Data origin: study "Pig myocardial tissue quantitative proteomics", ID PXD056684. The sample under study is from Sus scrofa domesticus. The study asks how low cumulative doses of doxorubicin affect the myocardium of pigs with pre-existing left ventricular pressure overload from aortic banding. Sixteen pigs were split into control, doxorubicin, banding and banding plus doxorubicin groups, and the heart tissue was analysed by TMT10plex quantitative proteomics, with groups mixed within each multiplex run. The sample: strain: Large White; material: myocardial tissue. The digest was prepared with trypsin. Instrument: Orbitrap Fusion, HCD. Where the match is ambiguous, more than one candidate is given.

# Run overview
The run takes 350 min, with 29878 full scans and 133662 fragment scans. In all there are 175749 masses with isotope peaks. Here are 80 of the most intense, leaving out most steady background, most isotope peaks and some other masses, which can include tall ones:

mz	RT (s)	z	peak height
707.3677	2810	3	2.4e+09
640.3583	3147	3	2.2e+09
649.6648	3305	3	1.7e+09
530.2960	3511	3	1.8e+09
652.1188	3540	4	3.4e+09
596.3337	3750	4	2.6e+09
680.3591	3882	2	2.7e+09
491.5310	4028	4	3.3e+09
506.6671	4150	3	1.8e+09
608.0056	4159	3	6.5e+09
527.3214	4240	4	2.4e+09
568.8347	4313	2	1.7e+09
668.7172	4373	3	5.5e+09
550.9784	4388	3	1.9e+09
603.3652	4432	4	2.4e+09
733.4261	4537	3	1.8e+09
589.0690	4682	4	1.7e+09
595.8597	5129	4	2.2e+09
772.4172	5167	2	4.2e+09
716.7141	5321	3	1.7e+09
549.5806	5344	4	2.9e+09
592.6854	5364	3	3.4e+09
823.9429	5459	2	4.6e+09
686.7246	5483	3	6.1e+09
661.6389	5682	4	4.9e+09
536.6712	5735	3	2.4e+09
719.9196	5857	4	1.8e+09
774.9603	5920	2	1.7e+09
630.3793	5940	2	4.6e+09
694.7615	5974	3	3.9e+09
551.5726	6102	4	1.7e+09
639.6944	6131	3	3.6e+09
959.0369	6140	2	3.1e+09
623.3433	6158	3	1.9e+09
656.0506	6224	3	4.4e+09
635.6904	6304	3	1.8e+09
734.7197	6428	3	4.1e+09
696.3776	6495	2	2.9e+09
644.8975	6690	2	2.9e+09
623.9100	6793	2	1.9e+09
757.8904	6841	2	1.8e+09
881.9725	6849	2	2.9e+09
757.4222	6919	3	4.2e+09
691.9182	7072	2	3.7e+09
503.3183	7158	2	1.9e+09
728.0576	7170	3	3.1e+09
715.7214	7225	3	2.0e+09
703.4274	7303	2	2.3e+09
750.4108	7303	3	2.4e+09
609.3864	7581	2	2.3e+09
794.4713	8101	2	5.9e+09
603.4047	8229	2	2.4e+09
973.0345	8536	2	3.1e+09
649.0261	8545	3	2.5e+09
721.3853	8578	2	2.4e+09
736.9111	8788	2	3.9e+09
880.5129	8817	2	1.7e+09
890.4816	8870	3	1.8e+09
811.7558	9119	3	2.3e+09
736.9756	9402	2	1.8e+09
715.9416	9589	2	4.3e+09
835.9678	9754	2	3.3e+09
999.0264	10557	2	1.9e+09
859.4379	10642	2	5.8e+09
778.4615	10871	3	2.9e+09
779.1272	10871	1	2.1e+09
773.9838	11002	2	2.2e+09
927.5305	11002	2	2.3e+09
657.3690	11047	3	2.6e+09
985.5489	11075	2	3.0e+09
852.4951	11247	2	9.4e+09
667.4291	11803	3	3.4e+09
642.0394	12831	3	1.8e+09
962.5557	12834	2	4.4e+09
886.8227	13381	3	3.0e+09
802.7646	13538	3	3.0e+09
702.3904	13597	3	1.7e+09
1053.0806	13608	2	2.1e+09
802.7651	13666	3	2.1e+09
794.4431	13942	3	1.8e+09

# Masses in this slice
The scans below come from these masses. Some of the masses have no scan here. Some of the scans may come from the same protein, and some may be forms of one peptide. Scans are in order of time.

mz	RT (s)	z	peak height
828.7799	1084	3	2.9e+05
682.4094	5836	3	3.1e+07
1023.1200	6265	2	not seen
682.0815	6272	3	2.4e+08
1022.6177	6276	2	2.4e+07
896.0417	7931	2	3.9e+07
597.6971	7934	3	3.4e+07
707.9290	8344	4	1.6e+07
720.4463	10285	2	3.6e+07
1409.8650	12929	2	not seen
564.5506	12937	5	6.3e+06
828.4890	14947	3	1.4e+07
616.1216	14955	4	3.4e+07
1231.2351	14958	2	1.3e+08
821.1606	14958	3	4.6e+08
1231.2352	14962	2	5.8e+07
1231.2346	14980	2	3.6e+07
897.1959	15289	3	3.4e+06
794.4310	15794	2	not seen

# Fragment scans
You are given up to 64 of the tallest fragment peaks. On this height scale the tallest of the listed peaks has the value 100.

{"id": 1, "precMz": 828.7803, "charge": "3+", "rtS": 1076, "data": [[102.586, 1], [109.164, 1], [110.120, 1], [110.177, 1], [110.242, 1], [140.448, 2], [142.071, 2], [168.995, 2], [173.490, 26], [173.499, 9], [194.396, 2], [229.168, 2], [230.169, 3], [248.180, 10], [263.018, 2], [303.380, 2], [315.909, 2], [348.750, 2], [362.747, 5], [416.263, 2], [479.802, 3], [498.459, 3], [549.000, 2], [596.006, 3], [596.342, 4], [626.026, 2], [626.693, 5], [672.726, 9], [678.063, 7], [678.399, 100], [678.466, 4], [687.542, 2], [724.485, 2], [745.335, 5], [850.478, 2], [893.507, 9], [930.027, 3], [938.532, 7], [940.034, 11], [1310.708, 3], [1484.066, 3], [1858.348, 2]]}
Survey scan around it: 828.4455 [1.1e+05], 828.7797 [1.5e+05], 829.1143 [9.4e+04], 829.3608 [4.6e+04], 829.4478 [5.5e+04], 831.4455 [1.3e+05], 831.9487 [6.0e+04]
Best candidate: unidentified

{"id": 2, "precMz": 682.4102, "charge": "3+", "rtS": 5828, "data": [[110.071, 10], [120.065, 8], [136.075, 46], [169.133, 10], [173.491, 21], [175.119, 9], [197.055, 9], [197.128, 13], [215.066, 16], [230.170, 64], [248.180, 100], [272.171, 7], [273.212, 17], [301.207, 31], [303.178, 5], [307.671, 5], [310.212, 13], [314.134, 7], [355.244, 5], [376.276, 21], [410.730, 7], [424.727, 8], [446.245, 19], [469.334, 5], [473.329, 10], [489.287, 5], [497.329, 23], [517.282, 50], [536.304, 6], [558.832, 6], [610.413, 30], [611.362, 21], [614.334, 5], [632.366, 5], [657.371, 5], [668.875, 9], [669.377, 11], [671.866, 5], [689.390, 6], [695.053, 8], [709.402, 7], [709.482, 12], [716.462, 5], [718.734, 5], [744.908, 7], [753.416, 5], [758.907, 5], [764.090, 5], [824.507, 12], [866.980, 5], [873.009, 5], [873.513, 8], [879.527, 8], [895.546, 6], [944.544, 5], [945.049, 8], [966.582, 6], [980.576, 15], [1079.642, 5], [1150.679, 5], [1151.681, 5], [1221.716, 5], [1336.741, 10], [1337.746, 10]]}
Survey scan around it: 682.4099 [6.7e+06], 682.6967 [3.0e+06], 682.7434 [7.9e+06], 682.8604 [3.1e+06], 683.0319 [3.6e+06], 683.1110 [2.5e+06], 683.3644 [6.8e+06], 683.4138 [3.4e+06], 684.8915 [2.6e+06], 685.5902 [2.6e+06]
Best candidate: (+229.16)-APVLVN(+0.98)AAVTYSK(+229.16)PR
Confidence: high, 99%
Fragment annotation: 136.075 imm Y, 175.119 y1, 230.170 cleaved tag, 272.171 y2, 273.212 a1, 301.207 b1, 310.212 internal-PVL, 469.334 a3, 497.329 b3, 610.413 b4, 611.362 y9++, 668.875 y10++, 669.377 y10++ M+1, 709.402 y11-H2O++, 709.482 b5, 716.462 y4, 824.507 b6, 873.009 y14++, 873.513 y14++ M+1, 879.527 y5, 895.546 b7, 966.582 b8, 980.576 y6, 1079.642 y7, 1150.679 y8, 1151.681 y8 M+1, 1221.716 y9, 1336.741 y10, 1337.746 y10 M+1

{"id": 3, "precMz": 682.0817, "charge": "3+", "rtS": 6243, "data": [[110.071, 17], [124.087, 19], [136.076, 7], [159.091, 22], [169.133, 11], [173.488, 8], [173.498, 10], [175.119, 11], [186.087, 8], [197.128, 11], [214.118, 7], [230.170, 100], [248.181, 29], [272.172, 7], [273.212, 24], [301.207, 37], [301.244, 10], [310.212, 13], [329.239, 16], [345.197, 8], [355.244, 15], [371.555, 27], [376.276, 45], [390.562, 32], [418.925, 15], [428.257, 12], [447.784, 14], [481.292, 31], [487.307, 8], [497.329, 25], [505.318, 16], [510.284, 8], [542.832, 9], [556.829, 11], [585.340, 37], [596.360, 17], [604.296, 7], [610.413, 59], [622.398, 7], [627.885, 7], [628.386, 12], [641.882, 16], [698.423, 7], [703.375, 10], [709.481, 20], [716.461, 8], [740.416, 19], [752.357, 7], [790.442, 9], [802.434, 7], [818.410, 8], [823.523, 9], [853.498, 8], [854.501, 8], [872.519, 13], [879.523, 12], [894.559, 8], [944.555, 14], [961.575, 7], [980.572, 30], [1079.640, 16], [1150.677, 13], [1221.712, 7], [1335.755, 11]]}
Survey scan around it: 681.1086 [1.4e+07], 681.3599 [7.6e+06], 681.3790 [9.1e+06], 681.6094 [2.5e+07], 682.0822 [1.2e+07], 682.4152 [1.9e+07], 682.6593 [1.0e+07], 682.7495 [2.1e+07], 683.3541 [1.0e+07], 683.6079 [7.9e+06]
Compared with scan 2, the neutral mass is about 0.99 Da lighter. The peaks in common include scan 2's y1, y2, y4, y5, y6, y7, y8 and y9. Moved by the same mass, divided by the ion's charge: that scan's b6 to 823.523, b7 to 894.559, y10 to 1335.755, y14++ to 872.519.
Best candidate: (+229.16)-APVLVNAAVTYSK(+229.16)PR
Confidence: high, 99%
Fragment annotation: 136.076 imm Y, 175.119 y1, 230.170 cleaved tag, 272.172 y2, 273.212 a1, 301.207 b1, 310.212 internal-PVL, 497.329 b3, 610.413 b4, 709.481 b5, 716.461 y4, 823.523 b6, 872.519 y14++, 879.523 y5, 894.559 b7, 980.572 y6, 1079.640 y7, 1150.677 y8, 1221.712 y9, 1335.755 y10
Probable second peptide in the scan: (+229.16)-VPEANIVGQIGHGYK(+229.16) [z=3] - 376.276 y1, 596.360 y3, 740.416 b5, 790.442 y5, 853.498 b6

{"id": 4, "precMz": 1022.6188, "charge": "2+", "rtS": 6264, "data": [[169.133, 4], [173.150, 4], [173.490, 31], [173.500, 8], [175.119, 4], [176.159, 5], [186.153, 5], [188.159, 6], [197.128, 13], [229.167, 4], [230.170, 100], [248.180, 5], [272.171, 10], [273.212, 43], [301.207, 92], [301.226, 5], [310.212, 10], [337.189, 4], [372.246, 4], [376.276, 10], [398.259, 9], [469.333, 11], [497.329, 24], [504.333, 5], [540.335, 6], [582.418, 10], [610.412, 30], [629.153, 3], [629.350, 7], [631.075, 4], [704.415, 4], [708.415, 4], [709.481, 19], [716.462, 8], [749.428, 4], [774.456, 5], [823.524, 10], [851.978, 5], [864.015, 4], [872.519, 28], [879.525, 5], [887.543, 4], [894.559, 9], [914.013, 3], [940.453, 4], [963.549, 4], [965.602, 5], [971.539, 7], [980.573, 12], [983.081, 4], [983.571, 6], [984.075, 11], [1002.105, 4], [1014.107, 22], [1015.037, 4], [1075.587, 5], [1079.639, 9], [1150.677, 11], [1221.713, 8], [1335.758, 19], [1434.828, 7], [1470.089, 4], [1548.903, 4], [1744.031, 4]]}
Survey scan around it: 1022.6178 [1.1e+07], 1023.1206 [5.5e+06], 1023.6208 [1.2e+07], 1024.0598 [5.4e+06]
Same neutral mass as scan 3, at another charge and at about the same time. The peaks in common include scan 3's y4, y5, y6, y7, y8, y9, y10 and y14++.
Best candidate: (+229.16)-APVLVNAAVTYSK(+229.16)PR
Confidence: high, 99%
Fragment annotation: 169.133 internal-PV-CO, 175.119 y1, 197.128 internal-PV, 230.170 cleaved tag, 272.171 y2, 273.212 a1, 301.207 b1, 310.212 internal-PVL, 398.259 b2, 469.333 a3, 497.329 b3, 582.418 a4, 610.412 b4, 709.481 b5, 716.462 y4, 774.456 y12++, 823.524 b6, 872.519 y14++, 879.525 y5, 894.559 b7, 963.549 y6-NH3, 965.602 b8, 980.573 y6, 1014.107 prec-NH3++, 1079.639 y7, 1150.677 y8, 1221.713 y9, 1335.758 y10, 1434.828 y11, 1744.031 y14

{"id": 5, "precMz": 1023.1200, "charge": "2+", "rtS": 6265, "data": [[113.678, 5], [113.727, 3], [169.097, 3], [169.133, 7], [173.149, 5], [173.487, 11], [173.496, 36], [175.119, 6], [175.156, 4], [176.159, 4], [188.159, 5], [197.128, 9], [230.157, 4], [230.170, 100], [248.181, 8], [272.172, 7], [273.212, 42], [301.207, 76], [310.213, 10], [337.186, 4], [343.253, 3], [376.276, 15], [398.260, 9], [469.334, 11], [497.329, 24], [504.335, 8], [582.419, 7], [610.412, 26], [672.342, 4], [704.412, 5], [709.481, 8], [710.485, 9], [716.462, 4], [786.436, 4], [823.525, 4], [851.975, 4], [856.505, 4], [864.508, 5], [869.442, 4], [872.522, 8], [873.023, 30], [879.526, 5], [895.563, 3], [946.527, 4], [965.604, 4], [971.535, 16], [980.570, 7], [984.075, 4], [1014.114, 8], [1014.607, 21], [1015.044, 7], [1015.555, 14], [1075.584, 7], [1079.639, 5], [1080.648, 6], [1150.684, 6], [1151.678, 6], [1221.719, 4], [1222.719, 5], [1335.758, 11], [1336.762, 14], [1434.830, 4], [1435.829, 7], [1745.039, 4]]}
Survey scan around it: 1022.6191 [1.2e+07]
Best candidate: (+229.16)-APVLVNAAVTYSK(+229.16)PR selected as M+1
Confidence: high, 99%
Fragment annotation: 175.119 y1, 230.170 cleaved tag, 272.172 y2, 273.212 a1, 301.207 b1, 310.213 internal-PVL, 398.260 b2, 469.334 a3, 497.329 b3, 582.419 a4, 610.412 b4, 709.481 b5, 710.485 b5 M+1, 716.462 y4, 823.525 b6, 872.522 y14++, 873.023 y14++ M+1, 879.526 y5, 965.604 b8, 980.570 y6, 1014.114 prec-NH3++, 1014.607 prec-NH3++ M+1, 1079.639 y7, 1080.648 y7 M+1, 1150.684 y8, 1151.678 y8 M+1, 1221.719 y9, 1222.719 y9 M+1, 1335.758 y10, 1336.762 y10 M+1, 1434.830 y11, 1435.829 y11 M+1

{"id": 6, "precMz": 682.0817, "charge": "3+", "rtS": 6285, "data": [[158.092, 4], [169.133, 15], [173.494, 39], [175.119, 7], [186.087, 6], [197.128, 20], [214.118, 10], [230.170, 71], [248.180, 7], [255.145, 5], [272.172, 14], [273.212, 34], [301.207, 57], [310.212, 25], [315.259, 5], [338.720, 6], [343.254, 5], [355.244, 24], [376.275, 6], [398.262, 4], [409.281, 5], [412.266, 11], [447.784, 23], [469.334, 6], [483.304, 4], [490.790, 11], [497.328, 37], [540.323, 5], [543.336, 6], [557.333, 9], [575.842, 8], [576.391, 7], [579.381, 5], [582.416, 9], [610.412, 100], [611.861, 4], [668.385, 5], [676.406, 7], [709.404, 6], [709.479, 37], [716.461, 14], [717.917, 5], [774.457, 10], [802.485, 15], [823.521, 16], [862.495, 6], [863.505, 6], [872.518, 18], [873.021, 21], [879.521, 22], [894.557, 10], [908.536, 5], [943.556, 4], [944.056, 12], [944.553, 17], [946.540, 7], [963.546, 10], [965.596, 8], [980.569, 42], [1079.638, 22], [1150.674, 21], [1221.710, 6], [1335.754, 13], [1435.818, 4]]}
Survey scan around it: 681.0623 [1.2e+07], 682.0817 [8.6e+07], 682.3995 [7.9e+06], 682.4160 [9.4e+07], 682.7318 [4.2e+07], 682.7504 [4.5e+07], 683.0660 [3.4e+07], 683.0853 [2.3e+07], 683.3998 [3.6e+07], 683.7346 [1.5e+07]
The same precursor as scan 3. Recurring here: scan 3's y4, y5, y6, y7, y8, y9, y10 and y14++.
Best candidate: (+229.16)-APVLVNAAVTYSK(+229.16)PR
Confidence: high, 99%
Fragment annotation: 158.092 y1-NH3, 169.133 internal-PV-CO, 175.119 y1, 186.087 internal-NA, 197.128 internal-PV, 214.118 internal-VN, 230.170 cleaved tag, 255.145 y2-NH3, 272.172 y2, 273.212 a1, 301.207 b1, 310.212 internal-PVL, 398.262 b2, 409.281 internal-PVLV, 469.334 a3, 490.790 y6++, 497.328 b3, 540.323 y7++, 575.842 y8++, 582.416 a4, 610.412 b4, 668.385 y10++, 676.406 prec-NH3+++, 709.404 y11-NH3++, 709.479 b5, 716.461 y4, 717.917 y11++, 774.457 y12++, 823.521 b6, 862.495 y5-NH3, 863.505 y14-H2O++, 872.518 y14++, 873.021 y14++ M+1, 879.521 y5, 894.557 b7, 963.546 y6-NH3, 965.596 b8, 980.569 y6, 1079.638 y7, 1150.674 y8, 1221.710 y9, 1335.754 y10

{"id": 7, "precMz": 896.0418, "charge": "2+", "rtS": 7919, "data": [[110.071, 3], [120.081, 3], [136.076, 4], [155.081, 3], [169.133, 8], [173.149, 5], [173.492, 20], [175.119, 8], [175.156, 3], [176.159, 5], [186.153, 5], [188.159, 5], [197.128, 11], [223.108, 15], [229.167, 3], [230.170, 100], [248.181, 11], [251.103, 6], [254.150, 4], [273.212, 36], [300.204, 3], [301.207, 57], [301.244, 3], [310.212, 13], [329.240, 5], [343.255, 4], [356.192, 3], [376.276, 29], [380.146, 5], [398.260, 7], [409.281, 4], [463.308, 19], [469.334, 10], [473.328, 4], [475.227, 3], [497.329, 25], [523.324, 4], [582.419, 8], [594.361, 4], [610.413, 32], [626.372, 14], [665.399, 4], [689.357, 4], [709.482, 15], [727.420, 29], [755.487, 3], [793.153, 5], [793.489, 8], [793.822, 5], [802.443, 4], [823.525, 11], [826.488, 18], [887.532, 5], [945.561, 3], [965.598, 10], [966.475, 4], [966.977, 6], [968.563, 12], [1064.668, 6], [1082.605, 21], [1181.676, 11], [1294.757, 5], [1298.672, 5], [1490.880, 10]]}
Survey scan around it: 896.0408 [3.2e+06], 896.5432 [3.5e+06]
Relative to scan 4, this peptide measures about 253.15 Da lighter. Shared peaks include scan 4's b1, b2, b3, b4, b5, b6 and b8. Shifted by that mass: that scan's y4 to 463.308 (y2 here), y5 to 626.372 (y3 here), y6 to 727.420 (y4 here), y7 to 826.488 (y5 here), y9 to 968.563 (y7 here).
Best candidate: (+229.16)-APVLVNAAVTYSK(+229.16)
Confidence: high, 99%
Fragment annotation: 136.076 imm Y, 169.133 internal-PV-CO, 197.128 internal-PV, 223.108 internal-YS-CO, 230.170 cleaved tag, 251.103 internal-YS, 273.212 a1, 301.207 b1, 310.212 internal-PVL, 356.192 internal-VNAA, 376.276 y1, 398.260 b2, 409.281 internal-PVLV, 463.308 y2, 469.334 a3, 497.329 b3, 523.324 internal-PVLVN, 582.419 a4, 594.361 internal-PVLVNA, 610.413 b4, 626.372 y3, 709.482 b5, 727.420 y4, 823.525 b6, 826.488 y5, 887.532 prec-NH3++, 965.598 b8, 968.563 y7, 1064.668 b9, 1082.605 y8, 1181.676 y9, 1294.757 y10, 1490.880 y12

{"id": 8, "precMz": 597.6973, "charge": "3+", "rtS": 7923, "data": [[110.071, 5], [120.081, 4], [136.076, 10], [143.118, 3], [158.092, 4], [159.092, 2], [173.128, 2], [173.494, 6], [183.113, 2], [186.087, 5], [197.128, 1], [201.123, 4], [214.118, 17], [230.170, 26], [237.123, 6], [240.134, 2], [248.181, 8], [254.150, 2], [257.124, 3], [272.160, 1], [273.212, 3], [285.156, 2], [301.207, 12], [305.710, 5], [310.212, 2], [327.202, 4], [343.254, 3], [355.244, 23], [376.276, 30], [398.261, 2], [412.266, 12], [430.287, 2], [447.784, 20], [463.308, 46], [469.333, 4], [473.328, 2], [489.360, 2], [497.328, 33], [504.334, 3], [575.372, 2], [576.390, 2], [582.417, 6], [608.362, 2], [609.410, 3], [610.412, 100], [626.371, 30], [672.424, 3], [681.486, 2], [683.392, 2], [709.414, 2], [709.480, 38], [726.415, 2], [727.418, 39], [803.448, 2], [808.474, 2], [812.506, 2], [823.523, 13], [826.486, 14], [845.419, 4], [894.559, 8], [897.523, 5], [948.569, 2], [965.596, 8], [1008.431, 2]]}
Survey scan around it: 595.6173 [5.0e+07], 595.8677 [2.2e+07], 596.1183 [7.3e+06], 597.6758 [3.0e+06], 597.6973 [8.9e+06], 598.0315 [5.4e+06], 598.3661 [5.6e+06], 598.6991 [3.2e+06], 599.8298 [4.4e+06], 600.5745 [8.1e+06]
The same neutral mass as scan 7, at another charge and at about the same time. The peaks in common include that scan's b5, b6, b8, y1, y2, y3, y4 and y5.
Best candidate: (+229.16)-APVLVNAAVTYSK(+229.16)
Confidence: high, 99%
Fragment annotation: 136.076 imm Y, 158.092 internal-NA-CO, 173.128 internal-VT-CO, 183.113 internal-VT-H2O, 186.087 internal-NA, 197.128 internal-PV, 201.123 internal-VT, 214.118 internal-VN, 230.170 cleaved tag, 254.150 internal-AVT-H2O, 257.124 internal-NAA, 272.160 internal-AVT, 273.212 a1, 285.156 internal-VNA, 301.207 b1, 310.212 internal-PVL, 327.202 internal-LVN, 376.276 y1, 398.261 b2, 463.308 y2, 469.333 a3, 497.328 b3, 582.417 a4, 608.362 y3-H2O, 610.412 b4, 626.371 y3, 681.486 a5, 709.414 y4-H2O, 709.480 b5, 727.418 y4, 808.474 y5-H2O, 823.523 b6, 826.486 y5, 894.559 b7, 897.523 y6, 948.569 b8-NH3, 965.596 b8

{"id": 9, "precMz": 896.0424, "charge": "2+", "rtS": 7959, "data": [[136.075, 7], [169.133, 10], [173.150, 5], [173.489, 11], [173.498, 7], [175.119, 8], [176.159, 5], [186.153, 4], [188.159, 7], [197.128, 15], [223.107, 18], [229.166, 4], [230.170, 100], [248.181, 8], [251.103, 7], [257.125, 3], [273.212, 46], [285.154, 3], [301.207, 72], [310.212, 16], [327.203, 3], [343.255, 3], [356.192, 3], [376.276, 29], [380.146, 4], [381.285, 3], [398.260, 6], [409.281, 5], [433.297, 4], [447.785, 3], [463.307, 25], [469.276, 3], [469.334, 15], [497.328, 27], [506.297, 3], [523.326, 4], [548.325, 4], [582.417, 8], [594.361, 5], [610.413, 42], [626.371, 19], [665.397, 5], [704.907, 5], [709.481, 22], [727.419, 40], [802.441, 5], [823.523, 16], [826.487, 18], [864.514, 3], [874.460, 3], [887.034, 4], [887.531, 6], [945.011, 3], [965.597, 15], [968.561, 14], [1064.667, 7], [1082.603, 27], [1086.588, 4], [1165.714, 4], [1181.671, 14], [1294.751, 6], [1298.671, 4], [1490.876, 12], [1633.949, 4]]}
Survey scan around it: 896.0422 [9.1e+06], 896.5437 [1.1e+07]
Same neutral mass as scan 8, at another charge. The peaks in common include that scan's b5, b6, b8, y1, y2, y3, y4 and y5.
Best candidate: (+229.16)-APVLVNAAVTYSK(+229.16)
Confidence: high, 99%
Fragment annotation: 136.075 imm Y, 169.133 internal-PV-CO, 197.128 internal-PV, 223.107 internal-YS-CO, 230.170 cleaved tag, 251.103 internal-YS, 257.125 internal-NAA, 273.212 a1, 285.154 internal-VNA, 301.207 b1, 310.212 internal-PVL, 327.203 internal-LVN, 356.192 internal-VNAA, 376.276 y1, 398.260 b2, 409.281 internal-PVLV, 463.307 y2, 469.334 a3, 497.328 b3, 523.326 internal-PVLVN, 582.417 a4, 594.361 internal-PVLVNA, 610.413 b4, 626.371 y3, 709.481 b5, 727.419 y4, 823.523 b6, 826.487 y5, 887.034 prec-H2O++, 887.531 prec-NH3++, 965.597 b8, 968.561 y7, 1064.667 b9, 1082.603 y8, 1165.714 b10, 1181.671 y9, 1294.751 y10, 1490.876 y12

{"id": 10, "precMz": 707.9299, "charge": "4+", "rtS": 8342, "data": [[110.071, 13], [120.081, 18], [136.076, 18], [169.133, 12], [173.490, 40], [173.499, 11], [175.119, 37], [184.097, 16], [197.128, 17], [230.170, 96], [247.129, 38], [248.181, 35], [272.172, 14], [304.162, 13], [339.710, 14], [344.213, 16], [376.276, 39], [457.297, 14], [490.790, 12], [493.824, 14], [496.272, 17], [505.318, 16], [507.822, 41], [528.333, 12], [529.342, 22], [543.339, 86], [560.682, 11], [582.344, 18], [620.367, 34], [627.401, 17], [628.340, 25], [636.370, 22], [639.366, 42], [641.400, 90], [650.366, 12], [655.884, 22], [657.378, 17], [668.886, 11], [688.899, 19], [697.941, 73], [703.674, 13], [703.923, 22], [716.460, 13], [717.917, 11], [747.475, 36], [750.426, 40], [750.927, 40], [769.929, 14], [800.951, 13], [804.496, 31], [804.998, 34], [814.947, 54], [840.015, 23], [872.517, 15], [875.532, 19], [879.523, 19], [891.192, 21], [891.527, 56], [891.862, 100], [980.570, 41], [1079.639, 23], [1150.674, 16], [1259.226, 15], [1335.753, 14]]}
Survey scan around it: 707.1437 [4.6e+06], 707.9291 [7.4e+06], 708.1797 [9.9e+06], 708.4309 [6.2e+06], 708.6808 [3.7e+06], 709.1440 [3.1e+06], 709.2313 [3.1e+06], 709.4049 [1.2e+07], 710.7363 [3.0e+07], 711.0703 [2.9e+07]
Compared with scan 3, the neutral mass is about 784.47 Da heavier. The peaks in common include scan 3's y2, y4, y5, y6, y7, y8, y10 and y14++.
Best candidate: (+229.16)-NLAEK(+229.16)APVLVNAAVTYSK(+229.16)PR
Confidence: high, 99%
Fragment annotation: 136.076 imm Y, 169.133 internal-PV-CO, 175.119 y1, 197.128 internal-PV, 230.170 cleaved tag, 272.172 y2, 344.213 b1, 457.297 b2, 490.790 y6++, 507.822 b5++, 528.333 b3, 543.339 b6++, 639.366 b4-H2O, 641.400 b8++, 657.378 b4, 697.941 b9++, 703.674 prec-NH3++++, 703.923 prec-NH3++++ M+1, 716.460 y4, 717.917 y11++, 747.475 b10++, 804.496 b11++, 804.998 b11++ M+1, 840.015 b12++, 872.517 y14++, 875.532 b13++, 879.523 y5, 980.570 y6, 1079.639 y7, 1150.674 y8, 1335.753 y10

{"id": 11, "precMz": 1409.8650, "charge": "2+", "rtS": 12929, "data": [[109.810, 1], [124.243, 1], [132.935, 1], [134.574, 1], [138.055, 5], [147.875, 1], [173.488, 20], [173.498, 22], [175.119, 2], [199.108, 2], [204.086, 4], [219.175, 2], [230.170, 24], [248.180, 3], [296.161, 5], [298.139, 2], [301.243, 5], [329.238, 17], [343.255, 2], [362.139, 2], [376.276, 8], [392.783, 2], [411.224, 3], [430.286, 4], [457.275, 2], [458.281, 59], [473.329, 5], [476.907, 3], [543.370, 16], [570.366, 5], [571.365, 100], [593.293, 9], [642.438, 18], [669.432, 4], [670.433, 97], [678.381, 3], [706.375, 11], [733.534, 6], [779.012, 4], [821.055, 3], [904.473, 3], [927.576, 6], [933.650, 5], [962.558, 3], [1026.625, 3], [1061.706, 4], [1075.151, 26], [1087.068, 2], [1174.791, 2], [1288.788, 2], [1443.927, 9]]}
Best candidate: (+229.16)-VELVPPTPAEIPTAIQSLK(+229.16)K(+229.16)
Confidence: high, 99%
Fragment annotation: 199.108 internal-PT, 230.170 cleaved tag, 296.161 internal-PPT, 298.139 internal-PAE, 301.243 a1, 329.238 b1, 376.276 y1, 411.224 internal-PAEI, 430.286 a2, 458.281 b2, 543.370 a3, 571.365 b3, 593.293 internal-PPTPAE, 642.438 a4, 670.433 b4, 733.534 y2, 779.012 y10++, 927.576 y13++, 933.650 y4, 1026.625 y15++, 1061.706 y5, 1075.151 y16++, 1174.791 y6, 1443.927 y9

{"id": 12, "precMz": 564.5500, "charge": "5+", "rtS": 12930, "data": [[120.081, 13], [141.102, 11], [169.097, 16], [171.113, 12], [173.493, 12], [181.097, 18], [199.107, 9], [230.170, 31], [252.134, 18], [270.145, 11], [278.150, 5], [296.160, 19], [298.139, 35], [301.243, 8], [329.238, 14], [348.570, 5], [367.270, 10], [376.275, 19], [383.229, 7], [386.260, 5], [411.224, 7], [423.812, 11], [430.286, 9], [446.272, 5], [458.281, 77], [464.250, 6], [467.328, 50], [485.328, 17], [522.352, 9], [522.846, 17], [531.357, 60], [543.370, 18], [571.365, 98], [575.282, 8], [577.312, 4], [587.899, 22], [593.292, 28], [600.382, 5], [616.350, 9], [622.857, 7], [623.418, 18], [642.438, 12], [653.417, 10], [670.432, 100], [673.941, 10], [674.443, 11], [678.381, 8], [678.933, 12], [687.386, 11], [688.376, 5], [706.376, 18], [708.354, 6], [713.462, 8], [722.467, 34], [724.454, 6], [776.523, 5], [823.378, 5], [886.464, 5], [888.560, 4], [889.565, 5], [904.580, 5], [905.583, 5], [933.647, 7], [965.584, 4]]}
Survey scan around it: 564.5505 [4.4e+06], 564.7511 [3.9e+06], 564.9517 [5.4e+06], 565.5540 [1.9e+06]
The same neutral mass as scan 11, in a different charge state and at about the same time. The peaks in common include scan 11's b1, b2, b3, b4, y1 and y4.
Best candidate: (+229.16)-VELVPPTPAEIPTAIQSLK(+229.16)K(+229.16)
Confidence: high, 99%
Fragment annotation: 141.102 internal-PA-CO, 169.097 internal-PA, 171.113 internal-PT-CO, 181.097 internal-PT-H2O, 199.107 internal-PT, 230.170 cleaved tag, 252.134 internal-TPA-H2O, 270.145 internal-TPA, 278.150 internal-PPT-H2O, 296.160 internal-PPT, 298.139 internal-PAE, 301.243 a1, 329.238 b1, 367.270 y2++, 376.275 y1, 383.229 internal-IPTA, 411.224 internal-PAEI, 423.812 y3++, 430.286 a2, 458.281 b2, 464.250 internal-PPTPA, 467.328 y4++, 522.352 y5-H2O++, 522.846 y5-NH3++, 531.357 y5++, 543.370 a3, 571.365 b3, 587.899 y6++, 593.292 internal-PPTPAE, 623.418 y7++, 642.438 a4, 670.432 b4, 673.941 y8++, 674.443 y8++ M+1, 713.462 y9-H2O++, 722.467 y9++, 933.647 y4, 965.584 b7

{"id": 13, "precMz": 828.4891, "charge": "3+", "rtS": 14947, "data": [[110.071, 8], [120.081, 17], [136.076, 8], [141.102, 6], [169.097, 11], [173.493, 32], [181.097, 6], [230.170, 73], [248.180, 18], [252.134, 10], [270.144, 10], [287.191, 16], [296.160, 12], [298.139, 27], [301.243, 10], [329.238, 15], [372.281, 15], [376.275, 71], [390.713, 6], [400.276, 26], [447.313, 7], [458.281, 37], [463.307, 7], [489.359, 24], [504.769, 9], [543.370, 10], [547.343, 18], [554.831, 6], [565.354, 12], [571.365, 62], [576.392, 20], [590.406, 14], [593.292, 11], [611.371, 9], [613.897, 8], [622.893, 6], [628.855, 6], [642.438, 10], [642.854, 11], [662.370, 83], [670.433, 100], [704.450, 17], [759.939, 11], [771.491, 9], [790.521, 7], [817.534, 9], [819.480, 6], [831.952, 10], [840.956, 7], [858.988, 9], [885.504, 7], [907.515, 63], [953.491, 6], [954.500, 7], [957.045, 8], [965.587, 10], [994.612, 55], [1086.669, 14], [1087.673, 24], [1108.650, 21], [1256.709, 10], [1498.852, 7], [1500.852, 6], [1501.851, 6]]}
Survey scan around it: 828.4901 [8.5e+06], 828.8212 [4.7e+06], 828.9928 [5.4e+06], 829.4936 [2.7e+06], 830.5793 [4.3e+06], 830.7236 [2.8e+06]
Best candidate: no confident match

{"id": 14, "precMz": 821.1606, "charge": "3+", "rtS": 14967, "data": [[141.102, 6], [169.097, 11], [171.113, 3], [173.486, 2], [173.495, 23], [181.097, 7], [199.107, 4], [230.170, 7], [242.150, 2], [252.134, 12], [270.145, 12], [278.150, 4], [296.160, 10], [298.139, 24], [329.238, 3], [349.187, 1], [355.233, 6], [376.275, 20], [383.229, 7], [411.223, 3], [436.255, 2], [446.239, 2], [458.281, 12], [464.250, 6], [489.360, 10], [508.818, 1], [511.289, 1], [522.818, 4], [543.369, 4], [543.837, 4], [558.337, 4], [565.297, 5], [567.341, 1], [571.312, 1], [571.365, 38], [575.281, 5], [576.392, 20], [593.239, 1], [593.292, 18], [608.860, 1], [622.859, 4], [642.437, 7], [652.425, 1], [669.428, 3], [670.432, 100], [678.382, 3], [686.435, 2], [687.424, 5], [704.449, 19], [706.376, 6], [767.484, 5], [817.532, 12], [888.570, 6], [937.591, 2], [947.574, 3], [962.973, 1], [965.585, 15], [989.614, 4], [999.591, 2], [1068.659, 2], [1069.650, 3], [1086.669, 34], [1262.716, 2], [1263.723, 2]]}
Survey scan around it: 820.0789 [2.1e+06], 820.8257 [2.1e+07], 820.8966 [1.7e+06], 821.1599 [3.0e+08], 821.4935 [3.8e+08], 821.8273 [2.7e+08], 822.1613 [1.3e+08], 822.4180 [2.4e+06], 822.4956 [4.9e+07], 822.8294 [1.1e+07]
Against scan 12, the neutral mass is about 357.25 Da lighter. Shared peaks include that scan's b1, b2, b3, b4, b7 and y1. Moved by the same mass, divided by the ion's charge: that scan's y4 to 576.392 (y3 here), y9++ to 543.837 (y8++ here).
Best candidate: (+229.16)-VELVPPTPAEIPTAIQSLK(+229.16)
Confidence: high, 99%
Fragment annotation: 141.102 internal-PA-CO, 169.097 internal-PA, 171.113 internal-PT-CO, 181.097 internal-PT-H2O, 199.107 internal-PT, 230.170 cleaved tag, 242.150 internal-IQ, 252.134 internal-TPA-H2O, 270.145 internal-TPA, 278.150 internal-PPT-H2O, 296.160 internal-PPT, 298.139 internal-PAE, 329.238 b1, 376.275 y1, 383.229 internal-IPTA, 411.223 internal-PAEI, 458.281 b2, 464.250 internal-PPTPA, 489.360 y2, 511.289 internal-PTAIQ, 543.369 a3, 543.837 y8++, 571.365 b3, 576.392 y3, 593.292 internal-PPTPAE, 642.437 a4, 652.425 b4-H2O, 670.432 b4, 686.435 y4-H2O, 687.424 y4-NH3, 704.449 y4, 767.484 b5, 817.532 y5, 888.570 y6, 937.591 a7, 947.574 b7-H2O, 965.585 b7, 989.614 y7, 1068.659 y8-H2O, 1069.650 y8-NH3, 1086.669 y8, 1262.716 b10, 1263.723 b10 M+1

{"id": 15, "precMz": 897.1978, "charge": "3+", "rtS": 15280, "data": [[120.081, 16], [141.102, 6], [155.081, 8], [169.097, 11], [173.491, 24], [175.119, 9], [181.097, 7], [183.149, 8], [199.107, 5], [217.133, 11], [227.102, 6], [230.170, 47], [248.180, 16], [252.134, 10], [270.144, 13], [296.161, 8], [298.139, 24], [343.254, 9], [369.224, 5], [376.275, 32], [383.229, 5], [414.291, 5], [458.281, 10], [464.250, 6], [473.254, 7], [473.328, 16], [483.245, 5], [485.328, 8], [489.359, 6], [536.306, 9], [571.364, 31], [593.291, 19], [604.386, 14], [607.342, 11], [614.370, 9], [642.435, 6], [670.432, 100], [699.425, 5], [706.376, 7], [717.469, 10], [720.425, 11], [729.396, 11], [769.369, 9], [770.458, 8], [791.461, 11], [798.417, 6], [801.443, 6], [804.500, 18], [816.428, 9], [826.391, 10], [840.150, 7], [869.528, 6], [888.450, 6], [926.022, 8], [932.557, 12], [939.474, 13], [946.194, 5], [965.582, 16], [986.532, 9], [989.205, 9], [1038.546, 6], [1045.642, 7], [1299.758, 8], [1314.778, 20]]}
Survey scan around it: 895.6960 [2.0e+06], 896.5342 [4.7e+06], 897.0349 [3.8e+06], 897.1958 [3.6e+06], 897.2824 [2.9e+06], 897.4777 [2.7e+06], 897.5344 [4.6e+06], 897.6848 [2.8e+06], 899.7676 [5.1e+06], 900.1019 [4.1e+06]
Compared with scan 12, the neutral mass is about 129.14 Da lighter. Shared peaks include that scan's b2, b3, b4, b7 and y1. Shifted by that mass: scan 12's y4 to 804.500.
Best candidate: (+229.16)-VELVPPTPAEIPTAIQSLK(+100.02)K(+229.16)
Confidence: fairly high, 90%
Fragment annotation: 230.170 cleaved tag, 252.134 internal-TPA-H2O, 270.144 internal-TPA, 296.161 internal-PPT, 298.139 internal-PAE, 376.275 y1, 383.229 internal-IPTA, 458.281 b2, 464.250 internal-PPTPA, 571.364 b3, 593.291 internal-PPTPAE, 604.386 y2, 642.435 a4, 670.432 b4, 717.469 y3, 804.500 y4, 932.557 y5, 965.582 b7, 1045.642 y6, 1314.778 y9

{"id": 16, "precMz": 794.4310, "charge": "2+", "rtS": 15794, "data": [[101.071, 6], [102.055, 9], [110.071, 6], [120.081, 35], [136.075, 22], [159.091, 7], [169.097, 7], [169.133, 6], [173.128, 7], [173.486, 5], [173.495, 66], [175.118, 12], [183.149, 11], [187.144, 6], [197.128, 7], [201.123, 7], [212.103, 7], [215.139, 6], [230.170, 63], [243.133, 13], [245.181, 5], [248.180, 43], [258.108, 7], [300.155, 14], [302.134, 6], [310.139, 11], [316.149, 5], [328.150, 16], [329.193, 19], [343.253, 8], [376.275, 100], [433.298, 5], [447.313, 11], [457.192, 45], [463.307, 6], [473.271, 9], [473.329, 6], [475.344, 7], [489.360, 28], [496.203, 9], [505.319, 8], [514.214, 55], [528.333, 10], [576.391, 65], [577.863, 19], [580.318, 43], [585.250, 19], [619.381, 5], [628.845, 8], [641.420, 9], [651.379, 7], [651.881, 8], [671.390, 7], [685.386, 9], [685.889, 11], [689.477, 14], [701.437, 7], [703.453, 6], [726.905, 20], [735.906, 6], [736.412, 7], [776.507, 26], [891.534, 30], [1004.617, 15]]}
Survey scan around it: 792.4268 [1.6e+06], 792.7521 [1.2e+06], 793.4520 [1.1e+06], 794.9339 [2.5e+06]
Best candidate: no reliable match

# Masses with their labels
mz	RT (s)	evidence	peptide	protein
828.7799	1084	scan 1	no label	-
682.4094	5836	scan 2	(+229.16)-APVLVN(+0.98)AAVTYSK(+229.16)PR	ATP5MG
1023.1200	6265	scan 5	(+229.16)-APVLVNAAVTYSK(+229.16)PR selected as M+1	ATP5MG
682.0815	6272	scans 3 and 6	(+229.16)-APVLVNAAVTYSK(+229.16)PR	ATP5MG
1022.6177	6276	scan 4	(+229.16)-APVLVNAAVTYSK(+229.16)PR	ATP5MG
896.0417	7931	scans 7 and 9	(+229.16)-APVLVNAAVTYSK(+229.16)	ATP5MG
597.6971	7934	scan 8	(+229.16)-APVLVNAAVTYSK(+229.16)	ATP5MG
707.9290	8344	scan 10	(+229.16)-NLAEK(+229.16)APVLVNAAVTYSK(+229.16)PR	ATP5MG
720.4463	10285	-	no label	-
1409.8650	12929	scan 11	(+229.16)-VELVPPTPAEIPTAIQSLK(+229.16)K(+229.16)	ATP5MG
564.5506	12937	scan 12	(+229.16)-VELVPPTPAEIPTAIQSLK(+229.16)K(+229.16)	ATP5MG
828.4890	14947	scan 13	no label	-
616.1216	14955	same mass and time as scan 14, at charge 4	(+229.16)-VELVPPTPAEIPTAIQSLK(+229.16)	ATP5MG
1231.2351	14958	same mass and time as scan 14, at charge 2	(+229.16)-VELVPPTPAEIPTAIQSLK(+229.16)	ATP5MG
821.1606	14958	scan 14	(+229.16)-VELVPPTPAEIPTAIQSLK(+229.16)	ATP5MG
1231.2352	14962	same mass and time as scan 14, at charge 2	(+229.16)-VELVPPTPAEIPTAIQSLK(+229.16)	ATP5MG
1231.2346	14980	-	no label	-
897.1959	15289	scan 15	(+229.16)-VELVPPTPAEIPTAIQSLK(+100.02)K(+229.16)	ATP5MG
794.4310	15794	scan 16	no label	-

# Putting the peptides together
- Scans 2, 3, 4, 5, 6, 7, 8, 9, 10, 11, 12, 14 and 15: 5 peptides of ATP synthase F(0) complex subunit g, mitochondrial (ATP5MG, A0A287A725). These scans cover residues 7-26 and 36-55 of its 108 residues.